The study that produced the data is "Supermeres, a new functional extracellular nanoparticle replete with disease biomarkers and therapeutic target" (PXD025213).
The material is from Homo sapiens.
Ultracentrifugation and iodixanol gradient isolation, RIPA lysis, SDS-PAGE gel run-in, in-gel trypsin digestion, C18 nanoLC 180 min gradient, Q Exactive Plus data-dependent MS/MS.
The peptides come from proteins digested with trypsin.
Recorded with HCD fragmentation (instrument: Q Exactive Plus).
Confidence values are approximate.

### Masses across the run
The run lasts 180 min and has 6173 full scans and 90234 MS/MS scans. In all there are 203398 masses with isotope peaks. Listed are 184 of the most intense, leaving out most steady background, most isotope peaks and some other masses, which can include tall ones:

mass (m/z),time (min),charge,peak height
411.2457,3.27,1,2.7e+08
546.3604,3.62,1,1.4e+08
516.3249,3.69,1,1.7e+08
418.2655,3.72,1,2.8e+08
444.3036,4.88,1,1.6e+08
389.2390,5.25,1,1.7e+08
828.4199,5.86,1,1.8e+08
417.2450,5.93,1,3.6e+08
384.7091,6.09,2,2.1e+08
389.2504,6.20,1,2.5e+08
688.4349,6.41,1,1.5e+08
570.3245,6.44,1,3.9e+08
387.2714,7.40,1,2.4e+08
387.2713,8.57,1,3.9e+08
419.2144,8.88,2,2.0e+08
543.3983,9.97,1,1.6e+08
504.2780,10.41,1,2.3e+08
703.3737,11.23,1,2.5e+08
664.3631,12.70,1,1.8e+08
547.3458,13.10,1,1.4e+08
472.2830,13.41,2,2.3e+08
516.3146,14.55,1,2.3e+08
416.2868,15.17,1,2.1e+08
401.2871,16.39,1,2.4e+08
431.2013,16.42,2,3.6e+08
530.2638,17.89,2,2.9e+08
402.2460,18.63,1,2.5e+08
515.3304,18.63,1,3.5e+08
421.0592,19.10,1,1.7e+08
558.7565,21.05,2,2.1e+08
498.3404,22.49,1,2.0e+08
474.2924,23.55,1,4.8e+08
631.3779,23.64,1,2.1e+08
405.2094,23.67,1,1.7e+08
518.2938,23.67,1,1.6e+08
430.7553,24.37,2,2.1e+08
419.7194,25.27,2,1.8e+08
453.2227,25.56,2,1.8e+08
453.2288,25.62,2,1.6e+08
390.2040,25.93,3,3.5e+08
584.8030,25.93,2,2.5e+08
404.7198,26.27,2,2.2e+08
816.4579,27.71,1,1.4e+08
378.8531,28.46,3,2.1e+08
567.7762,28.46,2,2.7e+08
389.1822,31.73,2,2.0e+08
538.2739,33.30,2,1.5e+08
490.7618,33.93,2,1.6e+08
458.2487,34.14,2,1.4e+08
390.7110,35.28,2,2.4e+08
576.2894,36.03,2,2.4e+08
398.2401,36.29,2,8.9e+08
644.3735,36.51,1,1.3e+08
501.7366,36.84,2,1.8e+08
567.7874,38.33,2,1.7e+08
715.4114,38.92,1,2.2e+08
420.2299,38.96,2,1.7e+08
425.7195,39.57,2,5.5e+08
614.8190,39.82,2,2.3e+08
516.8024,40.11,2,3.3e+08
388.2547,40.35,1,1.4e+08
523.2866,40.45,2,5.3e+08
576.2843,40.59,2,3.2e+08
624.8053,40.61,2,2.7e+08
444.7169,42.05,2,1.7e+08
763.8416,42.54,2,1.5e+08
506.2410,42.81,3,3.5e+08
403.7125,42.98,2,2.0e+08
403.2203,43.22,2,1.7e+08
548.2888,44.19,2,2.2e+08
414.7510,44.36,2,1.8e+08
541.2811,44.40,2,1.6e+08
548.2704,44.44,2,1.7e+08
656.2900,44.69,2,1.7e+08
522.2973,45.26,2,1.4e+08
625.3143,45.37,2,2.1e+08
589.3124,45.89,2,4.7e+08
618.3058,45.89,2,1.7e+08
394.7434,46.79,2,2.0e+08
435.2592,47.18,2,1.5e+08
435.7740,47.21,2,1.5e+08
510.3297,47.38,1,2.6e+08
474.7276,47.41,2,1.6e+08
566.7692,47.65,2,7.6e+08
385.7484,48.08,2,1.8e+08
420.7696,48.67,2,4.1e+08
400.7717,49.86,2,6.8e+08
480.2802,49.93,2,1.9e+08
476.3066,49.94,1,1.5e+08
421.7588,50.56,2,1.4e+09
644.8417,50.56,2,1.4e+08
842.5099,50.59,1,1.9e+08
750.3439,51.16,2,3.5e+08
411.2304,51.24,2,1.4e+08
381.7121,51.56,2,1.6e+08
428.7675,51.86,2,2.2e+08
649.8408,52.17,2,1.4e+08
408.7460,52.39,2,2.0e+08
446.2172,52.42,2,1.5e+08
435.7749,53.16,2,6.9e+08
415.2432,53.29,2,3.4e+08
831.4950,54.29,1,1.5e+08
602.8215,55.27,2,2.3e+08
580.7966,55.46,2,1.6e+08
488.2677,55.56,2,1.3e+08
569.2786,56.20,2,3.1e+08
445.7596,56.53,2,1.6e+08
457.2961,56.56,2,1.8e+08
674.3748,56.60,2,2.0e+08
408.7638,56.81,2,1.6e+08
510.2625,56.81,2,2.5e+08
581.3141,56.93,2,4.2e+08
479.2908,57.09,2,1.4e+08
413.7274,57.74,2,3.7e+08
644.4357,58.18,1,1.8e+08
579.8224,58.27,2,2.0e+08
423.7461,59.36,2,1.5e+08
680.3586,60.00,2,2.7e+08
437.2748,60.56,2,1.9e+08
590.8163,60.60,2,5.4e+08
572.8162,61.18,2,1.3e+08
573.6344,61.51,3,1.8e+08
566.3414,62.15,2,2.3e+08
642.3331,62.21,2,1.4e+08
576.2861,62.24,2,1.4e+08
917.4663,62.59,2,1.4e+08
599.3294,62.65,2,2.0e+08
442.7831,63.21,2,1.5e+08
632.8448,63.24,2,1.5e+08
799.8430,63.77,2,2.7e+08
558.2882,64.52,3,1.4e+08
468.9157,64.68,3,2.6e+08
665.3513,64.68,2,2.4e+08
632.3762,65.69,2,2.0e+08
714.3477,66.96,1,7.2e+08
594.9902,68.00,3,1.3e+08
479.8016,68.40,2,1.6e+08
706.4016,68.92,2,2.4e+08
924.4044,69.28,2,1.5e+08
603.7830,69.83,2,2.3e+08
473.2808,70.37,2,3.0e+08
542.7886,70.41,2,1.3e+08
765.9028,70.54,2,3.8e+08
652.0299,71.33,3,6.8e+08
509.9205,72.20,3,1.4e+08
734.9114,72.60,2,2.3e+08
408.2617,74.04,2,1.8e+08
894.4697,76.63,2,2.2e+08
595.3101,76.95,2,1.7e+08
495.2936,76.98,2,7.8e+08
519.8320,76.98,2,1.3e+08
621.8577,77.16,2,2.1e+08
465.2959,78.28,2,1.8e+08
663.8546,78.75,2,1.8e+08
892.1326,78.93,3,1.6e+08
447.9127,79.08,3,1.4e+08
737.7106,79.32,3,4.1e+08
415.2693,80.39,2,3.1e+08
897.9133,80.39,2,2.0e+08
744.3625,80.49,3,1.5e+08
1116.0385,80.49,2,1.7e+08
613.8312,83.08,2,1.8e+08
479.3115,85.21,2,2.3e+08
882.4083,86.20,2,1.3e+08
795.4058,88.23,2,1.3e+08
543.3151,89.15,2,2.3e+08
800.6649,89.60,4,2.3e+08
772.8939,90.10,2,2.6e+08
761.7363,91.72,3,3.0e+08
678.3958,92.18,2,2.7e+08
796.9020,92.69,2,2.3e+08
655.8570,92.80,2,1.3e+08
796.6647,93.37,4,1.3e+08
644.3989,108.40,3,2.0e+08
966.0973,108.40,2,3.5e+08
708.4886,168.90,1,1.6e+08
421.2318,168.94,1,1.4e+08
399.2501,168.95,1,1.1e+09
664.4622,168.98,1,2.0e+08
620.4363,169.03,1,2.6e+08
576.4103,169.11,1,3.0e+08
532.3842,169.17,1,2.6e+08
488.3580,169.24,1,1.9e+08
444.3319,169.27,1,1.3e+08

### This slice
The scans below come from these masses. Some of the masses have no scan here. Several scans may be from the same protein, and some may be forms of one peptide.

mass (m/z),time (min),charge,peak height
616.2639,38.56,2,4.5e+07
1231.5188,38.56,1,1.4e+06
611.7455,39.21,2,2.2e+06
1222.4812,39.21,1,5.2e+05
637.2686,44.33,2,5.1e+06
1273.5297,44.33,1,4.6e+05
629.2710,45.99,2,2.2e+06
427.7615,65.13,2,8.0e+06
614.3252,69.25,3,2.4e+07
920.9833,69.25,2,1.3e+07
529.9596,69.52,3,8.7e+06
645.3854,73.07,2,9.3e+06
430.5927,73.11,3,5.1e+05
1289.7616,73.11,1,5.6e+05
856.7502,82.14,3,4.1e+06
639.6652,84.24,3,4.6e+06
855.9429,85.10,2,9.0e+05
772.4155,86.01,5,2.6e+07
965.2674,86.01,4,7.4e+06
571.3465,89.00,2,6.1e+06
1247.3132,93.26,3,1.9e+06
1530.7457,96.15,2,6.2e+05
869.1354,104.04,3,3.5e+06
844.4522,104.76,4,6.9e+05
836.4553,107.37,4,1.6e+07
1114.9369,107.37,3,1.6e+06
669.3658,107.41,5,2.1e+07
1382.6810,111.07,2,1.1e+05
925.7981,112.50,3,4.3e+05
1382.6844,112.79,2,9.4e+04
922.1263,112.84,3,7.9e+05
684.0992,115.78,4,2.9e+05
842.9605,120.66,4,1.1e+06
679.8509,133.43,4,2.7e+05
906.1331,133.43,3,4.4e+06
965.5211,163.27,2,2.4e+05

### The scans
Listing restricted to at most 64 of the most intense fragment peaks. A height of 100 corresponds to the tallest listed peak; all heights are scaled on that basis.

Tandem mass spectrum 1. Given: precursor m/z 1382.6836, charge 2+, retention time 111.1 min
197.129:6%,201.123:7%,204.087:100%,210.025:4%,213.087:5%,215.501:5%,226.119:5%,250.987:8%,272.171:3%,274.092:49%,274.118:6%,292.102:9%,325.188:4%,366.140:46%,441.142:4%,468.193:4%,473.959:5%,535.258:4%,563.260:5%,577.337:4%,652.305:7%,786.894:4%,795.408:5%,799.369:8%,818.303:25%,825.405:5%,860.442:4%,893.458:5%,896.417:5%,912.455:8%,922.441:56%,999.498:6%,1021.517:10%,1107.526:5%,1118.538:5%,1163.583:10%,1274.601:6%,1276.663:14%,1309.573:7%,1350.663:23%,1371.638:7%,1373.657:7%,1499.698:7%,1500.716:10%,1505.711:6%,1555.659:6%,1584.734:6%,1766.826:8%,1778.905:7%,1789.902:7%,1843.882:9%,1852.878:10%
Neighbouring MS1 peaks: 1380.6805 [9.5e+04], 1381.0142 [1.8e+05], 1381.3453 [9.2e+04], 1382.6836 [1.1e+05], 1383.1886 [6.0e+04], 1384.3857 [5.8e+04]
Peaks accounted for:
825.41  y7
922.44  y8 +P
1021.52  y9 +V
1163.58  y11 +AA
1276.66  y12 +I
1852.88  y17
468.19  b4
652.31  b6 +LA
799.37  b7 +F
912.46  b8 +L
999.50  b9 +S
1373.66  b12 +M(ox)LN
563.26  b5-H2O
1584.73  b14-NH3
1778.91  b17-CH4SO
Top candidate: HSQDLAFLSM(ox)LNDIAAVPATAM(diox)PFR
Estimated probability: 0.35
Competing matches: another sequence or form - 0.65
Protein: Fatty acid synthase (FASN, P49327), if the peptide is right

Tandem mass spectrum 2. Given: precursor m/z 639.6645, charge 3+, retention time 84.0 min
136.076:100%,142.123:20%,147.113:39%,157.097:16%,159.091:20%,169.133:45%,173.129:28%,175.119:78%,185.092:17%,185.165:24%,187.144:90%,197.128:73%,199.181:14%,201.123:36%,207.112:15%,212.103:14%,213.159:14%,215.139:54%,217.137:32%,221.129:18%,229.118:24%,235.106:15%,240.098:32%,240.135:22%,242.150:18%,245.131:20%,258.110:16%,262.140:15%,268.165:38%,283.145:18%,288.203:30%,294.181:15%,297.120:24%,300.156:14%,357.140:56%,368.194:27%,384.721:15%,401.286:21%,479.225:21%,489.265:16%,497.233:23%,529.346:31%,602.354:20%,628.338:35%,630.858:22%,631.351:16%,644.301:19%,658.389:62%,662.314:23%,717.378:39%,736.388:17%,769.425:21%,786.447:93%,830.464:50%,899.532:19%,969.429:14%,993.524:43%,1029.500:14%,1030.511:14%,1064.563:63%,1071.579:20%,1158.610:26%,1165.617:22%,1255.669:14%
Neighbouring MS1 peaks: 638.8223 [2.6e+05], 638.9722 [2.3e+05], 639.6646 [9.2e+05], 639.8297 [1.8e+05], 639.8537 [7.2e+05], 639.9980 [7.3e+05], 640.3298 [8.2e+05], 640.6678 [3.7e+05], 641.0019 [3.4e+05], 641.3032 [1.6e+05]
Peaks accounted for:
175.12  y1 +R
288.20  y2 +I
401.29  y3 +L
529.35  y4 +Q
658.39  y5 +E
786.45  y6 +Q
899.53  y7 +I
1071.58  y9 +GD
1158.61  y10 +S
1255.67  y11 +P
628.34  y11++
258.11  b2 +EQ
662.31  b6
769.43  y6-NH3
384.72  y6-H2O++
240.10  b2-H2O
297.12  b3-H2O
497.23  b5-H2O
644.30  b6-H2O
357.14  PSGD internal
Top candidate: EQGVTFPSGDIQEQLIR
Estimated probability: 0.99
Protein: Fatty acid synthase (FASN, P49327)

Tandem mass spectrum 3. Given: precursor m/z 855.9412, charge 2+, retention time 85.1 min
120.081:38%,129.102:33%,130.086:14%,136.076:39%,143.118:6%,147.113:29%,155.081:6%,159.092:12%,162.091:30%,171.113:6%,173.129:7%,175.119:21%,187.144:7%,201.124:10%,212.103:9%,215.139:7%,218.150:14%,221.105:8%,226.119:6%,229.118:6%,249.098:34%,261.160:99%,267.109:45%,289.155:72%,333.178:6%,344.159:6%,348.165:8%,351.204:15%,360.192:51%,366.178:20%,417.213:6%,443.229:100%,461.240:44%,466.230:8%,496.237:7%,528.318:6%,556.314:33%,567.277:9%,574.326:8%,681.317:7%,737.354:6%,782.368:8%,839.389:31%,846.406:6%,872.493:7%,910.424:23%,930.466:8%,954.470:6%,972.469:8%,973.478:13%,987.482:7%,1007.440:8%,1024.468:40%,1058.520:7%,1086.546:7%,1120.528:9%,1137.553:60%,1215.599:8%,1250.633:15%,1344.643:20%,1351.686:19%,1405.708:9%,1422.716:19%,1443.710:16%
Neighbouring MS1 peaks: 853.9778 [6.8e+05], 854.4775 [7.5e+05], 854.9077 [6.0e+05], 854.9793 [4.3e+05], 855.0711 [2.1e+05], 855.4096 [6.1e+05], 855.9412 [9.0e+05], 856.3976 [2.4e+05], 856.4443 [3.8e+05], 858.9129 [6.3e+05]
Peaks accounted for:
147.11  y1 +K
351.20  y3 +GF
466.23  y4 +D
567.28  y5 +T
681.32  y6 +N
782.37  y7 +T
839.39  y8 +G
910.42  y9 +A
1024.47  y10 +N
1137.55  y11 +L
1250.63  y12 +I
1351.69  y13 +T
1422.72  y14 +A
289.16  b2 +(+26)-VY
360.19  b3 +A
461.24  b4 +T
574.33  b5 +I
872.49  b8 +LNA
129.10  y1-H2O
130.09  y1-NH3
1007.44  y10-NH3
1120.53  y11-NH3
443.23  b4-H2O
556.31  b5-H2O
261.16  a2
187.14  TI-CO internal
215.14  TI internal
120.08  F immonium
136.08  Y immonium
Top candidate: (+26)-VYATILNAGTNTDGFK
Estimated probability: 0.85
Competing matches: another sequence or form - 0.15
Protein: Fatty acid synthase (FASN, P49327)

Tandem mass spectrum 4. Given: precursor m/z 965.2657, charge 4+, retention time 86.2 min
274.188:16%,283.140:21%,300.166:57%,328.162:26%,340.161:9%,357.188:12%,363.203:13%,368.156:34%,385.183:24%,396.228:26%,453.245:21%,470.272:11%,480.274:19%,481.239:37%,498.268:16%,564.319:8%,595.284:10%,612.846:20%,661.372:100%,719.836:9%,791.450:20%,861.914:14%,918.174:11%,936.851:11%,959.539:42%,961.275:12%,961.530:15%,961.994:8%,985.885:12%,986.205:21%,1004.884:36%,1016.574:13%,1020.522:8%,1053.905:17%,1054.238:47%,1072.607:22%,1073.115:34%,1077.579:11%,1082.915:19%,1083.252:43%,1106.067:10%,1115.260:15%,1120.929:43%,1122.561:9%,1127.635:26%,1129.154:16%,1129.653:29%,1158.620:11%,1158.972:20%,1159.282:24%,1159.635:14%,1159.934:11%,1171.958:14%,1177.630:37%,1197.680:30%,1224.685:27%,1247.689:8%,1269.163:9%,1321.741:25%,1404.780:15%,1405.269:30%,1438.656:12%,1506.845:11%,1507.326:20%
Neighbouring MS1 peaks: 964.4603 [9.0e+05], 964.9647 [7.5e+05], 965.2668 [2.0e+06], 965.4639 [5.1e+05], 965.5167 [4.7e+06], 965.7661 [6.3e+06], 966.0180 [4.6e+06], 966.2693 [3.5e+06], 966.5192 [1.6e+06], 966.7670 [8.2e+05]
Peaks accounted for:
791.45  y7
396.23  y7++
959.54  y9 +PA
480.27  y9++
1127.64  y11 +PA
564.32  y11++
1224.69  y12 +P
612.85  y12++
1321.74  y13 +P
661.37  y13++
1072.61  y20++
1129.15  y21++ +I
1197.68  y22++ +H
1404.78  y27++
936.85  y27+++
1004.88  y29+++ +GF
1053.91  y30+++ +F
1082.92  y31+++ +S
1120.93  y32+++ +N
1177.63  y34+++ +GI
328.16  b4
385.18  b5 +G
498.27  b6 +I
1269.16  b25++
368.16  b5-NH3
481.24  b6-NH3
595.28  b7-NH3
961.99  b20-H2O++
300.17  a4
357.19  a5
470.27  a6
363.20  PPPA internal
1054.24  y30+++ M+1
1073.12  y20++ M+1
1083.25  y31+++ M+1
1129.65  y21++ M+1
1405.27  y27++ M+1
Top candidate: GGNVGINSFGFGGSNVHIILRPNTQPPPAPAPHATLPR
Estimated probability: 0.90
Protein: Fatty acid synthase (FASN, P49327)

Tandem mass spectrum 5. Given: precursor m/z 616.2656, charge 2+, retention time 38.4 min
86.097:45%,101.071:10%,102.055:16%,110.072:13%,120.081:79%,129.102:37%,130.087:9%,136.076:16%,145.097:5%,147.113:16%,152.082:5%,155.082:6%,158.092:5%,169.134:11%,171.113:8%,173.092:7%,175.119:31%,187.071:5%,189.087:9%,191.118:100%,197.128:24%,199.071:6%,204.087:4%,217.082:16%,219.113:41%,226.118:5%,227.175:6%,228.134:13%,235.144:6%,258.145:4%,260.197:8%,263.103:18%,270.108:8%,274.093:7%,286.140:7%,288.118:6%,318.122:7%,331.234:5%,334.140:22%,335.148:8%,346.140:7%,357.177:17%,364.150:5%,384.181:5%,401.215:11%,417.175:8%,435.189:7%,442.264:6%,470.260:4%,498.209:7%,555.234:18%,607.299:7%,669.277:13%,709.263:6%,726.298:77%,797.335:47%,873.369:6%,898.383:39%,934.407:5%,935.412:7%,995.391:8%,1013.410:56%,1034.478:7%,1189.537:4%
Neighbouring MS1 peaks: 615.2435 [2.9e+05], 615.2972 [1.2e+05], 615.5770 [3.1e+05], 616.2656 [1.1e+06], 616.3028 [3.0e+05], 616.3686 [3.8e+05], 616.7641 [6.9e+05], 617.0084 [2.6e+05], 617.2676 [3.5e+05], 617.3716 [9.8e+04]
Peaks accounted for:
175.12  y1 +R
335.15  y2 +C(cam)
498.21  y3 +Y
555.23  y4 +G
669.28  y5 +N
726.30  y6 +G
797.34  y7 +A
898.38  y8 +T
1013.41  y9 +D
219.11  b2 +AF
334.14  b3 +D
435.19  b4 +T
158.09  y1-NH3
318.12  y2-NH3
995.39  y9-H2O
417.18  b4-H2O
191.12  a2
145.10  TA-CO internal
155.08  TA-H2O internal
173.09  TA internal
189.09  DT-CO internal
199.07  DT-H2O internal
217.08  DT internal
263.10  FD internal
270.11  DTA-H2O internal
288.12  DTA internal
346.14  FDT-H2O internal
364.15  FDT internal
120.08  F immonium
136.08  Y immonium
Top candidate: AFDTAGNGYC(cam)R
Estimated probability: 0.99
Protein: Fatty acid synthase (FASN, P49327)

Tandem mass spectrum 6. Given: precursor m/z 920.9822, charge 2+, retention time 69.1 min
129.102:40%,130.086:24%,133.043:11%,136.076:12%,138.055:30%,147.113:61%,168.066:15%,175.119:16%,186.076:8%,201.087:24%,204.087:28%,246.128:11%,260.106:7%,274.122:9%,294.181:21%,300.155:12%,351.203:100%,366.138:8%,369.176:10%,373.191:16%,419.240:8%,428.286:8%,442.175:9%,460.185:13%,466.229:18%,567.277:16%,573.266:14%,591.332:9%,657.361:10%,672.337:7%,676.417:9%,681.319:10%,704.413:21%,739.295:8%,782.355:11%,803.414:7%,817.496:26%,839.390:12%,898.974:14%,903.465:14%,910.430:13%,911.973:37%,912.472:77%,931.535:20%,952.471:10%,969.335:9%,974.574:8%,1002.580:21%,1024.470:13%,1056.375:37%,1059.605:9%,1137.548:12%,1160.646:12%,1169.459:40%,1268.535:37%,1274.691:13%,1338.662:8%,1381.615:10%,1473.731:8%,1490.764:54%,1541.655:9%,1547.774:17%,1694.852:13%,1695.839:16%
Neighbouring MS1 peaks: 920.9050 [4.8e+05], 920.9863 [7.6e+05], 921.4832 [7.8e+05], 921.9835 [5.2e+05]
Relative to scan 3, the neutral mass is about 130.08 Da heavier. Recurring here: that scan's y3, y4, y5, y6, y8, y9, y10 and y11. Moved by the same mass: scan 3's b2 to 419.24 (b3 here), b4 to 591.33 (b5 here), b5 to 704.41 (b6 here), b8 to 1002.58 (b9 here).
Peaks accounted for:
147.11  y1 +K
294.18  y2 +F
351.20  y3 +G
466.23  y4 +D
567.28  y5 +T
681.32  y6 +N
839.39  y8 +GT
910.43  y9 +A
1024.47  y10 +N
1137.55  y11 +L
419.24  b3 +RVY
591.33  b5 +AT
704.41  b6 +I
817.50  b7 +L
931.54  b8 +N
1002.58  b9 +A
1059.61  b10 +G
1160.65  b11 +T
1274.69  b12 +N
1490.76  b14 +TD
1547.77  b15 +G
1694.85  b16 +F
129.10  y1-H2O
130.09  y1-NH3
1473.73  b14-NH3
676.42  a6
974.57  a9
911.97  p-H2O++
912.47  p-NH3++
136.08  Y immonium
Top candidate: RVYATILNAGTNTDGFK
Estimated probability: 0.99
Protein: Fatty acid synthase (FASN, P49327)
Probably mixed in: EAVC(cam)IVLSDDTC(cam)SDEK (2+), giving b2 201.09, b3 300.16, b4 460.19, b5 573.27, b6 672.34, y6 739.30, y9 1056.38, y10 1169.46, y11 1268.54, y12 1381.62, y13 1541.66

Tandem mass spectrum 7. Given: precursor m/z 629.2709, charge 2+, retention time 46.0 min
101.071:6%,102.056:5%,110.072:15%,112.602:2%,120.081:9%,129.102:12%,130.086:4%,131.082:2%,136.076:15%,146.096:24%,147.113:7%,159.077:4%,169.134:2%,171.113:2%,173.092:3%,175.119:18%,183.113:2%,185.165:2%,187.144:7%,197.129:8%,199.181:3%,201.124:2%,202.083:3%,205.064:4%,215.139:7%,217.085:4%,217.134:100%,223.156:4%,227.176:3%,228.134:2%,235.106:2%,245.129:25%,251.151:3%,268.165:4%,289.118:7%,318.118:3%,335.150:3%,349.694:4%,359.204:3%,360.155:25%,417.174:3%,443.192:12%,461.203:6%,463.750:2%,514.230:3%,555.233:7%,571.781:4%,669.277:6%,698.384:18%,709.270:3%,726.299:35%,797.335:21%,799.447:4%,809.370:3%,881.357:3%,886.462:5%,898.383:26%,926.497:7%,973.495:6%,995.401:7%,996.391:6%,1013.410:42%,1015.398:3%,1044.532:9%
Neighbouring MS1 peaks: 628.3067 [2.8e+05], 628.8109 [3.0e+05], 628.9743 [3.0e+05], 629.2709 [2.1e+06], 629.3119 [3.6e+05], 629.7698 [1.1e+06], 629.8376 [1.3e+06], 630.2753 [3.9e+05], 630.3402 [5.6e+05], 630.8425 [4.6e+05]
Compared with scan 5, this peptide measures about 26.01 Da heavier. The peaks in common include that scan's y1, y2, y4, y5, y6, y7, y8 and y9. Moved by the same mass: that scan's b2 to 245.13, b3 to 360.16, b4 to 461.20.
Peaks accounted for:
175.12  y1 +R
335.15  y2 +C(cam)
555.23  y4 +GY
669.28  y5 +N
726.30  y6 +G
797.34  y7 +A
898.38  y8 +T
1013.41  y9 +D
245.13  b2 +(+26)-AF
360.16  b3 +D
461.20  b4 +T
709.27  y6-NH3
881.36  y8-NH3
995.40  y9-H2O
996.39  y9-NH3
443.19  b4-H2O
514.23  b5-H2O
217.13  a2
173.09  TA internal
120.08  F immonium
136.08  Y immonium
Top candidate: (+26)-AFDTAGNGYC(cam)R
Estimated probability: 0.80
Competing matches: another sequence or form - 0.20
Protein: Fatty acid synthase (FASN, P49327), if the peptide is right

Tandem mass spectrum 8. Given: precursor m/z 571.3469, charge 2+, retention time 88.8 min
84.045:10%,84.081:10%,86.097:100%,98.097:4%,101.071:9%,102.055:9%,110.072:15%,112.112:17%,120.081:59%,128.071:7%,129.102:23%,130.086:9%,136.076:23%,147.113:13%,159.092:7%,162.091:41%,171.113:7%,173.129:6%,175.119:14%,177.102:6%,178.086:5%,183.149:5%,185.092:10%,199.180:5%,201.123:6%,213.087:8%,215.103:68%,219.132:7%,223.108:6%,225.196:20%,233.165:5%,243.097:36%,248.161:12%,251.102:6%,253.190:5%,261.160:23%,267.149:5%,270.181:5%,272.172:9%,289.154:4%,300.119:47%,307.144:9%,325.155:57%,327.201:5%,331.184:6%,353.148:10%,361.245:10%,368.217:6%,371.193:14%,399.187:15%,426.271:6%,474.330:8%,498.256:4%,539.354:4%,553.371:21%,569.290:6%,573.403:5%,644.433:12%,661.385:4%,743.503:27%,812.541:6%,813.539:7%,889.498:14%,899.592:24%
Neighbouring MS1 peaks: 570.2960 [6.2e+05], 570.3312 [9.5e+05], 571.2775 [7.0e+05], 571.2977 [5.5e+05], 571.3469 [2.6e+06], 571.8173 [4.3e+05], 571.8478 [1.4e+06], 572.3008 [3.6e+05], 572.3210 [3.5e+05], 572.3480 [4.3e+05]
Peaks accounted for:
147.11  y1 +K
248.16  y2 +T
361.25  y3 +L
474.33  y4 +L
644.43  y6 +AV
743.50  y7 +V
899.59  y9 +GV
243.10  b2 +(+26)-SE
300.12  b3 +G
399.19  b4 +V
498.26  b5 +V
569.29  b6 +A
129.10  y1-H2O
130.09  y1-NH3
215.10  a2
371.19  a4
171.11  VA internal
270.18  VVA internal
327.20  GVVA internal
84.05  E-H2O immonium
84.08  K-NH3 immonium
86.10  L/I immonium
102.06  E immonium
Top candidate: (+26)-SEGVVAVLLTK
Estimated probability: 0.85
Competing matches: another sequence or form - 0.15
Protein: Fatty acid synthase (FASN, P49327)

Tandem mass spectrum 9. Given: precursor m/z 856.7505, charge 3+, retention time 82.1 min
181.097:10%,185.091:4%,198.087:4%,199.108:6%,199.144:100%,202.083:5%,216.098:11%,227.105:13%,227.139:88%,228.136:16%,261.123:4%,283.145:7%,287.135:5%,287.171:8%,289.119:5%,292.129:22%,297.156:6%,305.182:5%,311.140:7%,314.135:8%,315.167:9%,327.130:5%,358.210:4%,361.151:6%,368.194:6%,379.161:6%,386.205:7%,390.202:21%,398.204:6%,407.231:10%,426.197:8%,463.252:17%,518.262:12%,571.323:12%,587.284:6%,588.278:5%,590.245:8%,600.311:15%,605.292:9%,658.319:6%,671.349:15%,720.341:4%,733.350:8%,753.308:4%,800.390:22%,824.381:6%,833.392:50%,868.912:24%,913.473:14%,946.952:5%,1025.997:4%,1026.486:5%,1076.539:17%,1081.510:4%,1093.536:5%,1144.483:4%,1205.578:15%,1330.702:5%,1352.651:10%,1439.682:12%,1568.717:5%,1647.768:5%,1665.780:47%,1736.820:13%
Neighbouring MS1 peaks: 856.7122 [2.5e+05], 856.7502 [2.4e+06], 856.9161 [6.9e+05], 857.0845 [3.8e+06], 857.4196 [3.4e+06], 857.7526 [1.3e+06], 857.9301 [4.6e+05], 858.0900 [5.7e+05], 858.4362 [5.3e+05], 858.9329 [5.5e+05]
Peaks accounted for:
305.18  y3 +GTK
463.25  y5 +GT
600.31  y6 +H
671.35  y7 +A
800.39  y8 +E
913.47  y9 +I
1076.54  y10 +Y
1205.58  y11 +E
1352.65  y12 +F
1439.68  y13 +S
720.34  y13++
1568.72  y14 +E
1665.78  y15 +P
833.39  y15++
1736.82  y16 +A
868.91  y16++
946.95  y18++ +GV
1026.00  y20++ +SA
227.14  b2 +(+26)-SL
390.20  b3 +Y
518.26  b4 +Q
605.29  b5 +S
733.35  b7 +AG
287.17  y3-H2O
1647.77  y15-H2O
824.38  y15-H2O++
1081.51  y21-NH3++
587.28  b5-H2O
658.32  b6-H2O
199.14  a2
198.09  QS-H2O internal
216.10  QS internal
228.14  AGV internal
287.14  QSA internal
292.13  YQ internal
314.14  PES internal
315.17  SAGV internal
361.15  YQS-H2O internal
379.16  YQS internal
590.25  PESFE internal
753.31  PESFEY internal
Top candidate: (+26)-SLYQSAGVAPESFEYIEAHGTGTK
Estimated probability: 0.90
Protein: Fatty acid synthase (FASN, P49327)

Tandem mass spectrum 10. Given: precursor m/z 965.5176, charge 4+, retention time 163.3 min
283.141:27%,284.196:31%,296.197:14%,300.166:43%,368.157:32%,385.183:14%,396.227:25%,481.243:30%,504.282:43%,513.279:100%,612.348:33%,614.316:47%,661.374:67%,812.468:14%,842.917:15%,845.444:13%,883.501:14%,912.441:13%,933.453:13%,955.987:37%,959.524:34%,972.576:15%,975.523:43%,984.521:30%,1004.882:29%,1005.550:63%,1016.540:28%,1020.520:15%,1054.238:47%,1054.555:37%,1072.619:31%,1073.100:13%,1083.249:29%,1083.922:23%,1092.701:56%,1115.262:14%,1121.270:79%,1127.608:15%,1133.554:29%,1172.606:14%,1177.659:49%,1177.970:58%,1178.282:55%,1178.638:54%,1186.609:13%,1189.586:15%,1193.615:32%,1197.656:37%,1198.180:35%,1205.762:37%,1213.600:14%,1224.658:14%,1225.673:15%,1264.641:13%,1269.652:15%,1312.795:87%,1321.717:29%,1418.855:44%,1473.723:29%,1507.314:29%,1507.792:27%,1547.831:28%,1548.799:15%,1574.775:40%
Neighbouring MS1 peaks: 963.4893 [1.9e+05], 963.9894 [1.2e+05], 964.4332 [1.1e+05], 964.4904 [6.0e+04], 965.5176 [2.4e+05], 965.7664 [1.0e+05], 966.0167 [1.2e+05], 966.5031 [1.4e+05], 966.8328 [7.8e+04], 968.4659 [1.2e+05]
Peaks accounted for:
396.23  y7++
959.52  y9 +PA
1321.72  y13
661.37  y13++
1072.62  y20++
1197.66  y22++ +HI
1507.31  y29++
1054.24  y30+++ +F
1083.25  y31+++ +S
1121.27  y32+++ +N
1177.97  y34+++ +GI
385.18  b5
1269.65  b25++
368.16  b5-NH3
481.24  b6-NH3
1574.78  b32-NH3++
Top candidate: GGNVGINSFGFGGSN(deam)VHIILRPNTQPPPAPAPHATLPR
Estimated probability: 0.25
Competing matches: GGNVGINSFGFGGSNVHIILRPN(deam)TQPPPAPAPHATLPR - 0.20; GGNVGIN(deam)SFGFGGSNVHIILRPNTQPPPAPAPHATLPR - 0.10; GGNVGINSFGFGGSNVHIILRPNTQPPPAPAPHATLPR isolated at M+1 - 0.05; another sequence or form - 0.40
Protein: Fatty acid synthase (FASN, P49327), if the peptide is right

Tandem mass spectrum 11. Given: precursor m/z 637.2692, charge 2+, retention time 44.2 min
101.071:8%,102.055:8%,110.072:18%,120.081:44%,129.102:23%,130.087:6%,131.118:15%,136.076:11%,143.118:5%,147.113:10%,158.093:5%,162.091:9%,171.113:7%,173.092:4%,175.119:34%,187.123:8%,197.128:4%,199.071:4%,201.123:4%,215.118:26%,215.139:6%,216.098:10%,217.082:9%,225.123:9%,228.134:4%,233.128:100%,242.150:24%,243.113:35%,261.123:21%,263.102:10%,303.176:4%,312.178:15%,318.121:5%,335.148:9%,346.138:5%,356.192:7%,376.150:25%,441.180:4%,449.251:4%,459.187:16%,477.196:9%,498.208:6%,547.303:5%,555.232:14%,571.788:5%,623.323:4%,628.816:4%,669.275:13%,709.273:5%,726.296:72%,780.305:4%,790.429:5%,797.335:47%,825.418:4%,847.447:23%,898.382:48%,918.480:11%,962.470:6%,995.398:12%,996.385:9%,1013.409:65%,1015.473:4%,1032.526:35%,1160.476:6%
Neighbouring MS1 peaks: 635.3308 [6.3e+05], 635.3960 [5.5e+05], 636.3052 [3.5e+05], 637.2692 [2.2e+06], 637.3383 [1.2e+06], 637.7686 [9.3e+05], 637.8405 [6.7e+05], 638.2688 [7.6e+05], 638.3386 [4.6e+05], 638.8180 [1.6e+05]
Against scan 5, the neutral mass is about 42.01 Da heavier. The peaks in common include scan 5's y2, y3, y4, y5, y6, y7, y8 and y9. Shifted by that mass: that scan's b2 to 261.12, b3 to 376.15, b4 to 477.20.
Peaks accounted for:
175.12  y1 +R
335.15  y2 +C(cam)
498.21  y3 +Y
555.23  y4 +G
669.28  y5 +N
726.30  y6 +G
797.34  y7 +A
898.38  y8 +T
1013.41  y9 +D
1160.48  y10 +F
261.12  b2 +(ac)-AF
376.15  b3 +D
477.20  b4 +T
158.09  y1-NH3
318.12  y2-NH3
709.27  y6-NH3
780.31  y7-NH3
441.18  y8-NH3++
995.40  y9-H2O
996.39  y9-NH3
243.11  b2-H2O
459.19  b4-H2O
233.13  a2
173.09  TA internal
199.07  DT-H2O internal
217.08  DT internal
263.10  FD internal
120.08  F immonium
136.08  Y immonium
Top candidate: (ac)-AFDTAGNGYC(cam)R
Estimated probability: 0.85
Competing matches: another sequence or form - 0.15
Protein: Fatty acid synthase (FASN, P49327)

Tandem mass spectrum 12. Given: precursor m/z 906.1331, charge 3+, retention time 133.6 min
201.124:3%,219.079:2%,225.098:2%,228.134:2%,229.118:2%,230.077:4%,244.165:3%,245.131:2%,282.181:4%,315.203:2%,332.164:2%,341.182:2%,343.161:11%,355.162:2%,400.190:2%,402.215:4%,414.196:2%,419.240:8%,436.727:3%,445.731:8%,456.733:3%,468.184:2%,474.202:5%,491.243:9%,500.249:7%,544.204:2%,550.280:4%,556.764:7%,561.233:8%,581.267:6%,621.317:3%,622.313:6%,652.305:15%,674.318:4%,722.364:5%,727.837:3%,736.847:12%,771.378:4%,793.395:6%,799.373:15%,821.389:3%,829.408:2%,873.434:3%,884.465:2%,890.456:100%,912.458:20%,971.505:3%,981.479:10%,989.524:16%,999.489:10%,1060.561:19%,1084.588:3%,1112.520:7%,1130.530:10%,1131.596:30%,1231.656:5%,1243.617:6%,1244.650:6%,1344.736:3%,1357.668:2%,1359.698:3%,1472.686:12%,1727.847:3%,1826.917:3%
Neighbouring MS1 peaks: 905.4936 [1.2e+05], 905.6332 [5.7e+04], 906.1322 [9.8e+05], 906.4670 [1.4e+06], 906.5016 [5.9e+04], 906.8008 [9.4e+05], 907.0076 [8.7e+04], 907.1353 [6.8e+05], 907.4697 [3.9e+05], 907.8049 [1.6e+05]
Peaks accounted for:
419.24  y3 +PFR
550.28  y4 +M
621.32  y5 +A
722.36  y6 +T
793.40  y7 +A
890.46  y8 +P
445.73  y8++
989.52  y9 +V
1060.56  y10 +A
1131.60  y11 +A
1359.70  y13 +DI
225.10  b2 +HS
468.18  b4 +QD
581.27  b5 +L
652.31  b6 +A
799.37  b7 +F
400.19  b7++
912.46  b8 +L
456.73  b8++
999.49  b9 +S
500.25  b9++
1130.53  b10 +M
1243.62  b11 +L
622.31  b11++
1357.67  b12 +N
1472.69  b13 +D
736.85  b13++
1727.85  b16 +IAA
1826.92  b17 +V
402.22  y3-NH3
873.43  y8-NH3
436.73  y8-H2O++
971.51  y9-H2O
981.48  b9-H2O
491.24  b9-H2O++
1112.52  b10-H2O
556.76  b10-H2O++
727.84  b13-H2O++
771.38  a7
884.47  a8
201.12  LS internal
219.08  SM internal
228.13  LN internal
229.12  DL internal
230.08  ND internal
245.13  ML internal
332.16  LSM internal
341.18  PATA internal
343.16  LND internal
414.20  NDIA internal
474.20  MLND internal
Top candidate: HSQDLAFLSMLNDIAAVPATAMPFR
Estimated probability: 0.99
Protein: Fatty acid synthase (FASN, P49327)

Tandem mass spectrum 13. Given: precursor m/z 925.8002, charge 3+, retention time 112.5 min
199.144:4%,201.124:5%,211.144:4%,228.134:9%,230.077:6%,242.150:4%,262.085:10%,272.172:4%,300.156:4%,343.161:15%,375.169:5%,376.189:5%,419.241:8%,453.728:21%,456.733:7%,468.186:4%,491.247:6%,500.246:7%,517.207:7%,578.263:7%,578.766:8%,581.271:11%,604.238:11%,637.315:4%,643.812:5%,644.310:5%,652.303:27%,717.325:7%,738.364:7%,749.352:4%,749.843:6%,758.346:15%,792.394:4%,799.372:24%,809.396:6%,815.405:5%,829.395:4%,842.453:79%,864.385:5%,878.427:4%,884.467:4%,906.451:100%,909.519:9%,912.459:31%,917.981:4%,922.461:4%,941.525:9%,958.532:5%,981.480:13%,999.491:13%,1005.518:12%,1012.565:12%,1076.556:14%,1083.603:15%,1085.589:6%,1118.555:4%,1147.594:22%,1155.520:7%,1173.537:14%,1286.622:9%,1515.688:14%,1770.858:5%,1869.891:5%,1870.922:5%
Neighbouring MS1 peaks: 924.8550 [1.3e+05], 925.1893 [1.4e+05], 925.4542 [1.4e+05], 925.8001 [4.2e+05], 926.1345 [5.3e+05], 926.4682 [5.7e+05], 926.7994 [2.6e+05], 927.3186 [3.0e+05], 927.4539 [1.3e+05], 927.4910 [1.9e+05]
Peaks accounted for: no ion series assigned
Top candidate: not identified

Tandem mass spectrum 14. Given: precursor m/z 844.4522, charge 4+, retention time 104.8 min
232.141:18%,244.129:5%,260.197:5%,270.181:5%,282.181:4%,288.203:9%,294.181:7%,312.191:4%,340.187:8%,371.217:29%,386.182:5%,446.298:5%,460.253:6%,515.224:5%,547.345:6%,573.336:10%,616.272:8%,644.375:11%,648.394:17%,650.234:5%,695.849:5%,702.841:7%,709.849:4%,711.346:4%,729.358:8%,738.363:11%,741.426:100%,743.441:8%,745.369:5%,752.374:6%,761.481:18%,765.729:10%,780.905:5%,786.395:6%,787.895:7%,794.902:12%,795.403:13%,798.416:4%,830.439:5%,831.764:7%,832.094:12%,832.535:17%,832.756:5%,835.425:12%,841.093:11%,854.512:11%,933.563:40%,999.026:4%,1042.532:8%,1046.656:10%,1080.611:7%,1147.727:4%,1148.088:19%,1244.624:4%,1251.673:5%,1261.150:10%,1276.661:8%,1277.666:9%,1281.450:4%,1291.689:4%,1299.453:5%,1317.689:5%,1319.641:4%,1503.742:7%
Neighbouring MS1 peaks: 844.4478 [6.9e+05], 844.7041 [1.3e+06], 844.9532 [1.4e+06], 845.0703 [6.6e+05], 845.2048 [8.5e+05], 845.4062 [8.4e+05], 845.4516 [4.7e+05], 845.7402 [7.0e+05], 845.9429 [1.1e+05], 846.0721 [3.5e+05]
Peaks accounted for:
232.14  y2 +GR
460.25  y4 +LD
573.34  y5 +L
644.38  y6 +A
741.43  y7 +P
371.22  y7++
854.51  y8 +I
1080.61  y10 +PE
1251.67  b11
999.03  b17++
1042.53  b18++ +S
1148.09  b20++ +PN
765.73  b20+++
1261.15  b22++ +PE
841.09  b22+++
1317.69  b23++ +I
282.18  IPA internal
340.19  PEI internal
Top candidate: VLLSLEHGLW(diox)APNLHFHSPNPEIPALLDGR
Estimated probability: 0.30
Competing matches: another sequence or form - 0.70
Protein: Fatty acid synthase (FASN, P49327), if the peptide is right

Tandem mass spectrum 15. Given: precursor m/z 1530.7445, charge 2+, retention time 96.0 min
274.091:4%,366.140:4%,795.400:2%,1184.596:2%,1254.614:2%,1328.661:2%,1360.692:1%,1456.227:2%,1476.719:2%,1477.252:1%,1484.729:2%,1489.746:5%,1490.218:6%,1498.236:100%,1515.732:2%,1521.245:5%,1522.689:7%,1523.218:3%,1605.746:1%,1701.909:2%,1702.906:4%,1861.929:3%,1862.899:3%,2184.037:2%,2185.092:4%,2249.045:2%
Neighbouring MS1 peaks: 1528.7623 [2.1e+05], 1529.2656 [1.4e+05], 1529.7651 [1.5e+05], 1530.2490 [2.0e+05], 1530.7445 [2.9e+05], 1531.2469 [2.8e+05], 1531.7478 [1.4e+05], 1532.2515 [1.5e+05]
Peaks accounted for:
795.40  b8
2249.05  b21-NH3
1498.24  p-CH4SO++
1521.25  p-H2O++
Top candidate: GGPEVQQVPAGERPLWFIC(cam)SGM(ox)GTQWR isolated at M+1
Estimated probability: 0.45
Competing matches: another sequence or form - 0.55
Protein: Fatty acid synthase (FASN, P49327), if the peptide is right

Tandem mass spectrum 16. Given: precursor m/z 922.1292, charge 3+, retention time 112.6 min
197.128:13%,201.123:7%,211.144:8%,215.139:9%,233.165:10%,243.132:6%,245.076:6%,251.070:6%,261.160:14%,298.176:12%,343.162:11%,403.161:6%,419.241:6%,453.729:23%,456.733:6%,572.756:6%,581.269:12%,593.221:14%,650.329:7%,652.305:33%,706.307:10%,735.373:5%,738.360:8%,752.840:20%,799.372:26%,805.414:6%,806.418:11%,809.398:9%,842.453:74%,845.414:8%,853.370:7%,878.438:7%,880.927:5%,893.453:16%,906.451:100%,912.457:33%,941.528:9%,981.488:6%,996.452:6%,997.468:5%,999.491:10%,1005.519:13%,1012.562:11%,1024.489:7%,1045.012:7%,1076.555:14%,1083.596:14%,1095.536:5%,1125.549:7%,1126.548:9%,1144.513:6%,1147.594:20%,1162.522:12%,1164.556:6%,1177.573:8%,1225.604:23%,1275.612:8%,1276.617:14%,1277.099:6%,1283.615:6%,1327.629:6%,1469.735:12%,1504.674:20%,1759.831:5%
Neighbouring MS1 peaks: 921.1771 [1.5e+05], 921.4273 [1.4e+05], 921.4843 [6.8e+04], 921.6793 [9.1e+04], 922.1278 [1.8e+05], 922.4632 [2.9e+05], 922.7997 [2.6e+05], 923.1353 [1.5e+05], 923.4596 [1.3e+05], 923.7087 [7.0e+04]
Against scan 12, the neutral mass is about 47.99 Da heavier. The peaks in common include scan 12's b5, b6, b7, b8, b8++, b9 and y3.
Peaks accounted for:
419.24  y3 +PFR
738.36  y6 +TAM(ox)
809.40  y7 +A
906.45  y8 +P
453.73  y8++
1005.52  y9 +V
1076.56  y10 +A
1147.59  y11 +A
581.27  b5
652.31  b6 +A
799.37  b7 +F
912.46  b8 +L
456.73  b8++
999.49  b9 +S
1162.52  b10 +M(diox)
1275.61  b11 +L
1504.67  b13 +ND
752.84  b13++
1759.83  b16 +IAA
842.45  y8-CH4SO
1012.56  y10-CH4SO
1083.60  y11-CH4SO
981.49  b9-H2O
1144.51  b10-H2O
572.76  b10-H2O++
1164.56  b22-H2O++
197.13  VP internal
201.12  LS internal
233.17  FL-CO internal
251.07  SM(diox) internal
261.16  FL internal
343.16  LND internal
Top candidate: HSQDLAFLSM(diox)LNDIAAVPATAM(ox)PFR
Estimated probability: 0.90
Protein: Fatty acid synthase (FASN, P49327)

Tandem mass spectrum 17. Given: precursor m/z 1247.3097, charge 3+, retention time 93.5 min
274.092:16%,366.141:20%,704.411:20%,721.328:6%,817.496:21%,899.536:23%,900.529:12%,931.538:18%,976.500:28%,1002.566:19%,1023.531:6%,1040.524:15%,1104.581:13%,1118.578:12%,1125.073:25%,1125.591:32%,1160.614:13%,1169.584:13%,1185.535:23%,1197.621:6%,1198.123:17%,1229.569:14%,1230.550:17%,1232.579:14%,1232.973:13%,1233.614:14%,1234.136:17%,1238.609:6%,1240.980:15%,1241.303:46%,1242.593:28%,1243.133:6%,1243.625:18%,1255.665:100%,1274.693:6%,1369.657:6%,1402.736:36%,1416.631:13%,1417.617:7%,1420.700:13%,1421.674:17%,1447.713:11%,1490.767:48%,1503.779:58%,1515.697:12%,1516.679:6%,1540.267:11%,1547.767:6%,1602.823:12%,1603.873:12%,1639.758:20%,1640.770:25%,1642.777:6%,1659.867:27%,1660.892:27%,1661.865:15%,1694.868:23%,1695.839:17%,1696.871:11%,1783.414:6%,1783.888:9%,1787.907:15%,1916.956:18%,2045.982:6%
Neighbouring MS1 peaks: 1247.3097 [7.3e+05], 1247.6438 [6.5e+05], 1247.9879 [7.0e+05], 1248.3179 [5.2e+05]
Peaks accounted for:
899.54  y7
1255.67  y11
1402.74  y12 +F
1503.78  y13 +T
1602.82  y14 +V
1659.87  y15 +G
1787.91  y16 +Q
1916.96  y17 +E
1125.07  y20++ +GFK
704.41  b6
817.50  b7 +L
931.54  b8 +N
1002.57  b9 +A
1274.69  b12 +GTN
1490.77  b14 +TD
1547.77  b15 +G
1694.87  b16 +F
976.50  b18++ +KE
1040.52  b19++ +Q
1118.58  b21++ +GV
1420.70  b27++
1783.41  y33-NH3++
1233.61  b23-H2O++
1234.14  b23-NH3++
1240.98  p-H2O+++
1241.30  p-NH3+++
Top candidate: RVYATILNAGTNTDGFKEQGVTFPSGDIQEQLIR isolated at M+1
Estimated probability: 0.70
Competing matches: RVYATILNAGTNTDGFKEQ(deam)GVTFPSGDIQEQLIR - 0.20
The 1 Da shift has two readings: isotope or deamidation.
Protein: Fatty acid synthase (FASN, P49327)

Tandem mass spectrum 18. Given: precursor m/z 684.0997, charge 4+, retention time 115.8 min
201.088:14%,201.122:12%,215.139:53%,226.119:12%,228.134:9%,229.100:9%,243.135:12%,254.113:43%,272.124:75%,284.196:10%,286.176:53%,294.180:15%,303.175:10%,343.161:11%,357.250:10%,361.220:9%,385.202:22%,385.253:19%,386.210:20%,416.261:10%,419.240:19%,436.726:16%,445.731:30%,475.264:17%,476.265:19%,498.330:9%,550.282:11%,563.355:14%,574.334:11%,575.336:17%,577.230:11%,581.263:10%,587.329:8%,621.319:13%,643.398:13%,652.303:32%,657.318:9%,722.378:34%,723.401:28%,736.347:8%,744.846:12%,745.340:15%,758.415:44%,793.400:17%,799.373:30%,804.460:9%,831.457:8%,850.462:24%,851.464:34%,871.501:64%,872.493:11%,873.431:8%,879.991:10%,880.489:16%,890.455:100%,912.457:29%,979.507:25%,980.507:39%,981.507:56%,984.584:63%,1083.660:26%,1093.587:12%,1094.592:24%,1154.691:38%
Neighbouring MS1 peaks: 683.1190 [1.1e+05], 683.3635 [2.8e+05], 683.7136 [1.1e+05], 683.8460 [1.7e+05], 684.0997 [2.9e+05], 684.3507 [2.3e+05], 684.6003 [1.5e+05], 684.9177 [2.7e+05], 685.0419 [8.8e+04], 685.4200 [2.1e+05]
Peaks accounted for:
419.24  y3 +PFR
550.28  y4 +M
621.32  y5 +A
793.40  y7 +AT
890.46  y8 +P
445.73  y8++
581.26  b5
652.30  b6 +A
799.37  b7 +F
912.46  b8 +L
744.85  b13++
873.43  y8-NH3
436.73  y8-H2O++
343.16  LND internal
Top candidate: HSQDLAFLSM(ox)LNDIAAVPATAMPFR isolated at M+1
Estimated probability: 0.85
Competing matches: another sequence or form - 0.15
Protein: Fatty acid synthase (FASN, P49327)

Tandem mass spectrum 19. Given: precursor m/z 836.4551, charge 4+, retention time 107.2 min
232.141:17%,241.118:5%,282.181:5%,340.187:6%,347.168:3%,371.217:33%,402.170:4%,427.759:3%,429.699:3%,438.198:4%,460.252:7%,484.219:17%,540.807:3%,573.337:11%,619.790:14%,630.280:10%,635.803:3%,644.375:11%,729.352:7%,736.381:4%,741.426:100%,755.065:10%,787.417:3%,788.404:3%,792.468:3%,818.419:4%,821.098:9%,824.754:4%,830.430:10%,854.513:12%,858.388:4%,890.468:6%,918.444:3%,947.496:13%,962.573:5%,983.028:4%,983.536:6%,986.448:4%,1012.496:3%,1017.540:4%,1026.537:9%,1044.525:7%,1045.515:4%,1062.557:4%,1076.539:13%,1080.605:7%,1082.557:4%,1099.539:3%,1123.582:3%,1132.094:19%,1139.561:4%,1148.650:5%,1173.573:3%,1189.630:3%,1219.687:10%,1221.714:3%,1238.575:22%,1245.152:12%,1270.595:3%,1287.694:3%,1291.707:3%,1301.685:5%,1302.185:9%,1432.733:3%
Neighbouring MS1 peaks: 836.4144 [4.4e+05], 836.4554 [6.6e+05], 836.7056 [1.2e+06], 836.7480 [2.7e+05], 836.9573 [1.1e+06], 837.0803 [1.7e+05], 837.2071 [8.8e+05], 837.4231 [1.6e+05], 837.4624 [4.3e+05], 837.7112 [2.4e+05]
Peaks accounted for:
232.14  y2 +GR
347.17  y3 +D
460.25  y4 +L
573.34  y5 +L
644.38  y6 +A
741.43  y7 +P
371.22  y7++
854.51  y8 +I
427.76  y8++
1080.61  y10 +PE
540.81  y10++
1291.71  y12 +PN
1062.56  y19++
792.47  b7
962.57  b9 +GL
1148.65  b10 +W
1219.69  b11 +A
983.03  b17++
1026.54  b18++ +S
1132.09  b20++ +PN
755.07  b20+++
787.42  b21+++ +P
1245.15  b22++ +E
830.43  b22+++
1301.69  b23++ +I
1017.54  b18-H2O++
1123.58  b20-NH3++
282.18  IPA internal
340.19  PEI internal
438.20  PNPE internal
983.54  b17++ M+1
1302.19  b23++ M+1
Top candidate: VLLSLEHGLWAPNLHFHSPNPEIPALLDGR
Estimated probability: 0.99
Protein: Fatty acid synthase (FASN, P49327)

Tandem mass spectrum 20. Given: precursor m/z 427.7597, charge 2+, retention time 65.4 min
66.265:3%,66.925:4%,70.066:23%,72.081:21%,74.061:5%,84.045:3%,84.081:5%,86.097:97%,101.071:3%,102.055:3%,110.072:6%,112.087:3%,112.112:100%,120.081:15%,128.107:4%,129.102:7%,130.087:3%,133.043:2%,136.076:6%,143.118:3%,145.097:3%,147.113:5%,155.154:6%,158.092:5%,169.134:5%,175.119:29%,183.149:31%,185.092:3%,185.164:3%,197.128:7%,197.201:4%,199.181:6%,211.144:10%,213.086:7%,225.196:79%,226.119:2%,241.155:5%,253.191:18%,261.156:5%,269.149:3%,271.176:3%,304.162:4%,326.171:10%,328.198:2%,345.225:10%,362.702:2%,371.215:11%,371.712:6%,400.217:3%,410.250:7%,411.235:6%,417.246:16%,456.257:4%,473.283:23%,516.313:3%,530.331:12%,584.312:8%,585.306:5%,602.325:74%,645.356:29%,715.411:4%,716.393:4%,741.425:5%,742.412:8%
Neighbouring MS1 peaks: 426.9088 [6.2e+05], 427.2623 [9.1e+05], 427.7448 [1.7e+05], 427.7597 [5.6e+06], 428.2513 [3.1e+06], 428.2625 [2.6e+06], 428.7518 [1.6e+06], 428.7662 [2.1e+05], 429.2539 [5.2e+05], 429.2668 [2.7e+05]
Peaks accounted for:
175.12  y1 +R
345.23  y3 +GL
473.28  y4 +Q
602.33  y5 +E
715.41  y6 +L
253.19  b2 +(+26)-LL
158.09  y1-NH3
271.18  y2-NH3
328.20  y3-NH3
456.26  y4-NH3
584.31  y5-H2O
112.11  a1
225.20  a2
84.05  E-H2O immonium
86.10  L/I immonium
101.07  Q immonium
102.06  E immonium
112.09  R-NH3 immonium
Top candidate: (+26)-LLEQGLR
Estimated probability: 0.70
Competing matches: (+26)-LLEQGIR - 0.15; another sequence or form - 0.15
The I/L forms fit the peaks equally well.
Protein: Fatty acid synthase (FASN, P49327) (or a close relative)

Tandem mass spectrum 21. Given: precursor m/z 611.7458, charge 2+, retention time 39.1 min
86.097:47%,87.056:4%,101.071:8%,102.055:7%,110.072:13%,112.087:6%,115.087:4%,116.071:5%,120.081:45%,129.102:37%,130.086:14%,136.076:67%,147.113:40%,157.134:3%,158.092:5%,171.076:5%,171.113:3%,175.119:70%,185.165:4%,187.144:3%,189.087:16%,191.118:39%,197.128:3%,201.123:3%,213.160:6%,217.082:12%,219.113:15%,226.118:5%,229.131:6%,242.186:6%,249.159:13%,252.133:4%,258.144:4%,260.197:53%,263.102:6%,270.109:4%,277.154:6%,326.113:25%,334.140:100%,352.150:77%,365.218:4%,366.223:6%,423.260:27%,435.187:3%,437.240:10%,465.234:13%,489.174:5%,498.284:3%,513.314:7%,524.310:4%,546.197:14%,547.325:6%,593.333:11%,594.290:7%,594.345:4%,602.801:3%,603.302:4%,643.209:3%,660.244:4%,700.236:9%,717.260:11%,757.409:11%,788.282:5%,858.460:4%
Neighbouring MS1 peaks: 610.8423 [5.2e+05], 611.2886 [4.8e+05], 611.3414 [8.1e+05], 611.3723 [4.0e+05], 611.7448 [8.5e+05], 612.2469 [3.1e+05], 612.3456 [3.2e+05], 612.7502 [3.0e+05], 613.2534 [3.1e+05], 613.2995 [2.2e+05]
Against scan 5, the neutral mass is about 9.04 Da lighter. The peaks in common include that scan's b2, b3, b4 and y1. Moved by the same mass: scan 5's y2 to 326.11, y3 to 489.17, y4 to 546.20, y5 to 660.24, y6 to 717.26.
Peaks accounted for:
175.12  y1 +R
326.11  y2 +C(triox)
489.17  y3 +Y
546.20  y4 +G
660.24  y5 +N
717.26  y6 +G
219.11  b2 +AF
334.14  b3 +D
435.19  b4 +T
158.09  y1-NH3
643.21  y5-NH3
700.24  y6-NH3
191.12  a2
189.09  DT-CO internal
217.08  DT internal
263.10  FD internal
87.06  N immonium
112.09  R-NH3 immonium
120.08  F immonium
136.08  Y immonium
Top candidate: AFDTAGNGYC(triox)R
Estimated probability: 0.90
Protein: Fatty acid synthase (FASN, P49327)

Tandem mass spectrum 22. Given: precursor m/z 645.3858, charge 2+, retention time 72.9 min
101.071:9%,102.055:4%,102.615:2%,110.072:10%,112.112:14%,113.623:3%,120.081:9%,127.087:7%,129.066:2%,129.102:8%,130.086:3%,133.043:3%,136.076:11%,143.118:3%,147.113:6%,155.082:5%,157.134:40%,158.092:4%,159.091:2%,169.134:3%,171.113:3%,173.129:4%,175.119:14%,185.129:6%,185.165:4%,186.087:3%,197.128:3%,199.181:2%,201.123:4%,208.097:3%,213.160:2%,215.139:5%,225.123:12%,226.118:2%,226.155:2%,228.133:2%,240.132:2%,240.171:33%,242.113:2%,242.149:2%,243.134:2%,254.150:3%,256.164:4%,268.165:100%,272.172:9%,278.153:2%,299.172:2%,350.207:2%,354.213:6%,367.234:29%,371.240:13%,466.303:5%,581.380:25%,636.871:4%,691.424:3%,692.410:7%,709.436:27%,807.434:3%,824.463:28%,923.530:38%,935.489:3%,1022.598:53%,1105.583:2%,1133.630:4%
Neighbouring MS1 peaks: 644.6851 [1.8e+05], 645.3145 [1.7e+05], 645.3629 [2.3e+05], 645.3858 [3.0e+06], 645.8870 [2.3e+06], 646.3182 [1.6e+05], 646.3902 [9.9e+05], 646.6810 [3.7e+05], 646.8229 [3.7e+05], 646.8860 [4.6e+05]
Peaks accounted for:
175.12  y1 +R
371.24  y3 +PV
581.38  y5 +PL
709.44  y6 +Q
824.46  y7 +D
923.53  y8 +V
1022.60  y9 +V
268.17  b2 +(+26)-LQ
367.23  b3 +V
466.30  b4 +V
158.09  y1-NH3
354.21  y3-NH3
692.41  y6-NH3
807.43  y7-NH3
1133.63  y10-NH3
350.21  b3-NH3
112.11  a1
240.17  a2
636.87  p-NH3++
169.13  PV-CO internal
197.13  PV internal
226.12  QP internal
228.13  QV internal
101.07  Q immonium
Top candidate: (+26)-LQVVDQPLPVR
Estimated probability: 0.85
Competing matches: another sequence or form - 0.15
Protein: Fatty acid synthase (FASN, P49327)

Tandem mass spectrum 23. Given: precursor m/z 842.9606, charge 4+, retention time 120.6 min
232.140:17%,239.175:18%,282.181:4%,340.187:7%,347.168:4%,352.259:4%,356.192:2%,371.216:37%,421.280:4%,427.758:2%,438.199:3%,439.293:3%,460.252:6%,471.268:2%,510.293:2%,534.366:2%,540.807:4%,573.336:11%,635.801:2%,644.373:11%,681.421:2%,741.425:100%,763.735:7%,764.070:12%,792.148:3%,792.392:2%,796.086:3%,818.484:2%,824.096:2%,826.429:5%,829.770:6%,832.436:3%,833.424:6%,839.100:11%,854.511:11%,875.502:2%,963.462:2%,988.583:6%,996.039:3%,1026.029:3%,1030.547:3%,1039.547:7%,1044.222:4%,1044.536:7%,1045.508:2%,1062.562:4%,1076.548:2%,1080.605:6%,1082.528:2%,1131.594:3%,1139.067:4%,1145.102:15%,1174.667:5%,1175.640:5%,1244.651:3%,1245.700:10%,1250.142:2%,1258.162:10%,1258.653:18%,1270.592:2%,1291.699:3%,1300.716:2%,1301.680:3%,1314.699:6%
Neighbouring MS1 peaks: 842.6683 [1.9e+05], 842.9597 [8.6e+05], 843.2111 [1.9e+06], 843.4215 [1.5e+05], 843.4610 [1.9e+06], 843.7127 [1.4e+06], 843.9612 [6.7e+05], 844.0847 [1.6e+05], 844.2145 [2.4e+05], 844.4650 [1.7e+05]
Compared with scan 19, the neutral mass is about 26.02 Da heavier. Shared peaks include scan 19's y7, y7++, y8, y8++, y10, y10++, y12 and y19++. Moved by the same mass, divided by the ion's charge: that scan's b7 to 818.48, b9 to 988.58, b10 to 1174.67, b11 to 1245.70, b17++ to 996.04.
Peaks accounted for:
232.14  y2 +GR
347.17  y3 +D
460.25  y4 +L
573.34  y5 +L
644.37  y6 +A
741.43  y7 +P
371.22  y7++
854.51  y8 +I
427.76  y8++
1080.61  y10 +PE
540.81  y10++
1291.70  y12 +PN
1062.56  y19++
1044.22  y28+++
239.18  b2 +(+26)-VL
352.26  b3 +L
439.29  b4 +S
681.42  b6 +LE
818.48  b7 +H
875.50  b8 +G
988.58  b9 +L
1174.67  b10 +W
1245.70  b11 +A
996.04  b17++
1039.55  b18++ +S
1145.10  b20++ +PN
763.74  b20+++
796.09  b21+++ +P
839.10  b22+++ +E
1314.70  b23++ +I
421.28  b4-H2O
534.37  b5-H2O
1030.55  b18-H2O++
282.18  IPA internal
340.19  PEI internal
438.20  PNPE internal
510.29  PALLD internal
764.07  b20+++ M+1
Top candidate: (+26)-VLLSLEHGLWAPNLHFHSPNPEIPALLDGR
Estimated probability: 0.80
Competing matches: another sequence or form - 0.20
Protein: Fatty acid synthase (FASN, P49327), if the peptide is right

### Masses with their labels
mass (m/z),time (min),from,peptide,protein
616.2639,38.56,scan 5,AFDTAGNGYC(cam)R,FASN
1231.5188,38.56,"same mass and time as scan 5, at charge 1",AFDTAGNGYC(cam)R,FASN
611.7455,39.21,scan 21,AFDTAGNGYC(triox)R,FASN
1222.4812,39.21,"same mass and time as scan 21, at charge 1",AFDTAGNGYC(triox)R,FASN
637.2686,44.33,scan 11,(ac)-AFDTAGNGYC(cam)R,FASN
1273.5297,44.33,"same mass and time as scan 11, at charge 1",(ac)-AFDTAGNGYC(cam)R,FASN
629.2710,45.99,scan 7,(+26)-AFDTAGNGYC(cam)R (uncertain),"FASN, if the peptide is right"
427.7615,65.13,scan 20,(+26)-LLEQGLR (I or L uncertain),FASN (or a close relative)
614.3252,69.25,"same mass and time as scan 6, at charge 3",RVYATILNAGTNTDGFK,FASN
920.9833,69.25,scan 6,RVYATILNAGTNTDGFK,FASN
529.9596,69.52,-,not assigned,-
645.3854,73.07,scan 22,(+26)-LQVVDQPLPVR,FASN
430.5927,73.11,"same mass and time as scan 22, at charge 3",(+26)-LQVVDQPLPVR,FASN
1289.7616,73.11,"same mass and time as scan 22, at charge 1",(+26)-LQVVDQPLPVR,FASN
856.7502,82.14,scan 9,(+26)-SLYQSAGVAPESFEYIEAHGTGTK,FASN
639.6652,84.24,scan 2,EQGVTFPSGDIQEQLIR,FASN
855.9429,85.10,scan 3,(+26)-VYATILNAGTNTDGFK,FASN
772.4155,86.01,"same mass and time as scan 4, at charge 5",GGNVGINSFGFGGSNVHIILRPNTQPPPAPAPHATLPR,FASN
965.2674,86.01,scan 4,GGNVGINSFGFGGSNVHIILRPNTQPPPAPAPHATLPR,FASN
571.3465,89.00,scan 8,(+26)-SEGVVAVLLTK,FASN
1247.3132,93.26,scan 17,RVYATILNAGTNTDGFKEQGVTFPSGDIQEQLIR isolated at M+1 (uncertain),FASN
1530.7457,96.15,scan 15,GGPEVQQVPAGERPLWFIC(cam)SGM(ox)GTQWR isolated at M+1 (only a guess),"FASN, if the peptide is right"
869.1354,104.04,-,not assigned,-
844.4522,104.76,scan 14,VLLSLEHGLW(diox)APNLHFHSPNPEIPALLDGR (only a guess),"FASN, if the peptide is right"
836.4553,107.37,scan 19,VLLSLEHGLWAPNLHFHSPNPEIPALLDGR,FASN
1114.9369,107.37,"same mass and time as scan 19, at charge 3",VLLSLEHGLWAPNLHFHSPNPEIPALLDGR,FASN
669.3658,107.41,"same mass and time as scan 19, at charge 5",VLLSLEHGLWAPNLHFHSPNPEIPALLDGR,FASN
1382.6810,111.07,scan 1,HSQDLAFLSM(ox)LNDIAAVPATAM(diox)PFR (only a guess),"FASN, if the peptide is right"
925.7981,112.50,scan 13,not assigned,-
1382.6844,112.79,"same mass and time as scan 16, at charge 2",HSQDLAFLSM(diox)LNDIAAVPATAM(ox)PFR,FASN
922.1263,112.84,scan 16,HSQDLAFLSM(diox)LNDIAAVPATAM(ox)PFR,FASN
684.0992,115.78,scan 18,HSQDLAFLSM(ox)LNDIAAVPATAMPFR isolated at M+1,FASN
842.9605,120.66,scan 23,(+26)-VLLSLEHGLWAPNLHFHSPNPEIPALLDGR (uncertain),"FASN, if the peptide is right"
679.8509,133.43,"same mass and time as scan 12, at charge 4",HSQDLAFLSMLNDIAAVPATAMPFR,FASN
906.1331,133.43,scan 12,HSQDLAFLSMLNDIAAVPATAMPFR,FASN
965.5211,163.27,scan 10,GGNVGINSFGFGGSN(deam)VHIILRPNTQPPPAPAPHATLPR (only a guess),"FASN, if the peptide is right"

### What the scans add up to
- Scans 2, 3, 4, 5, 6, 8, 9, 11, 12, 16, 17, 18, 19, 20, 21 and 22: 12 peptides of Fatty acid synthase (FASN, P49327). These scans cover residues 214-235, 241-298, 344-422 and 437-468 of its 2511 residues. 1 of the peptides could also come from a close relative. Scans 1, 7, 10, 14, 15 and 23 may belong here too.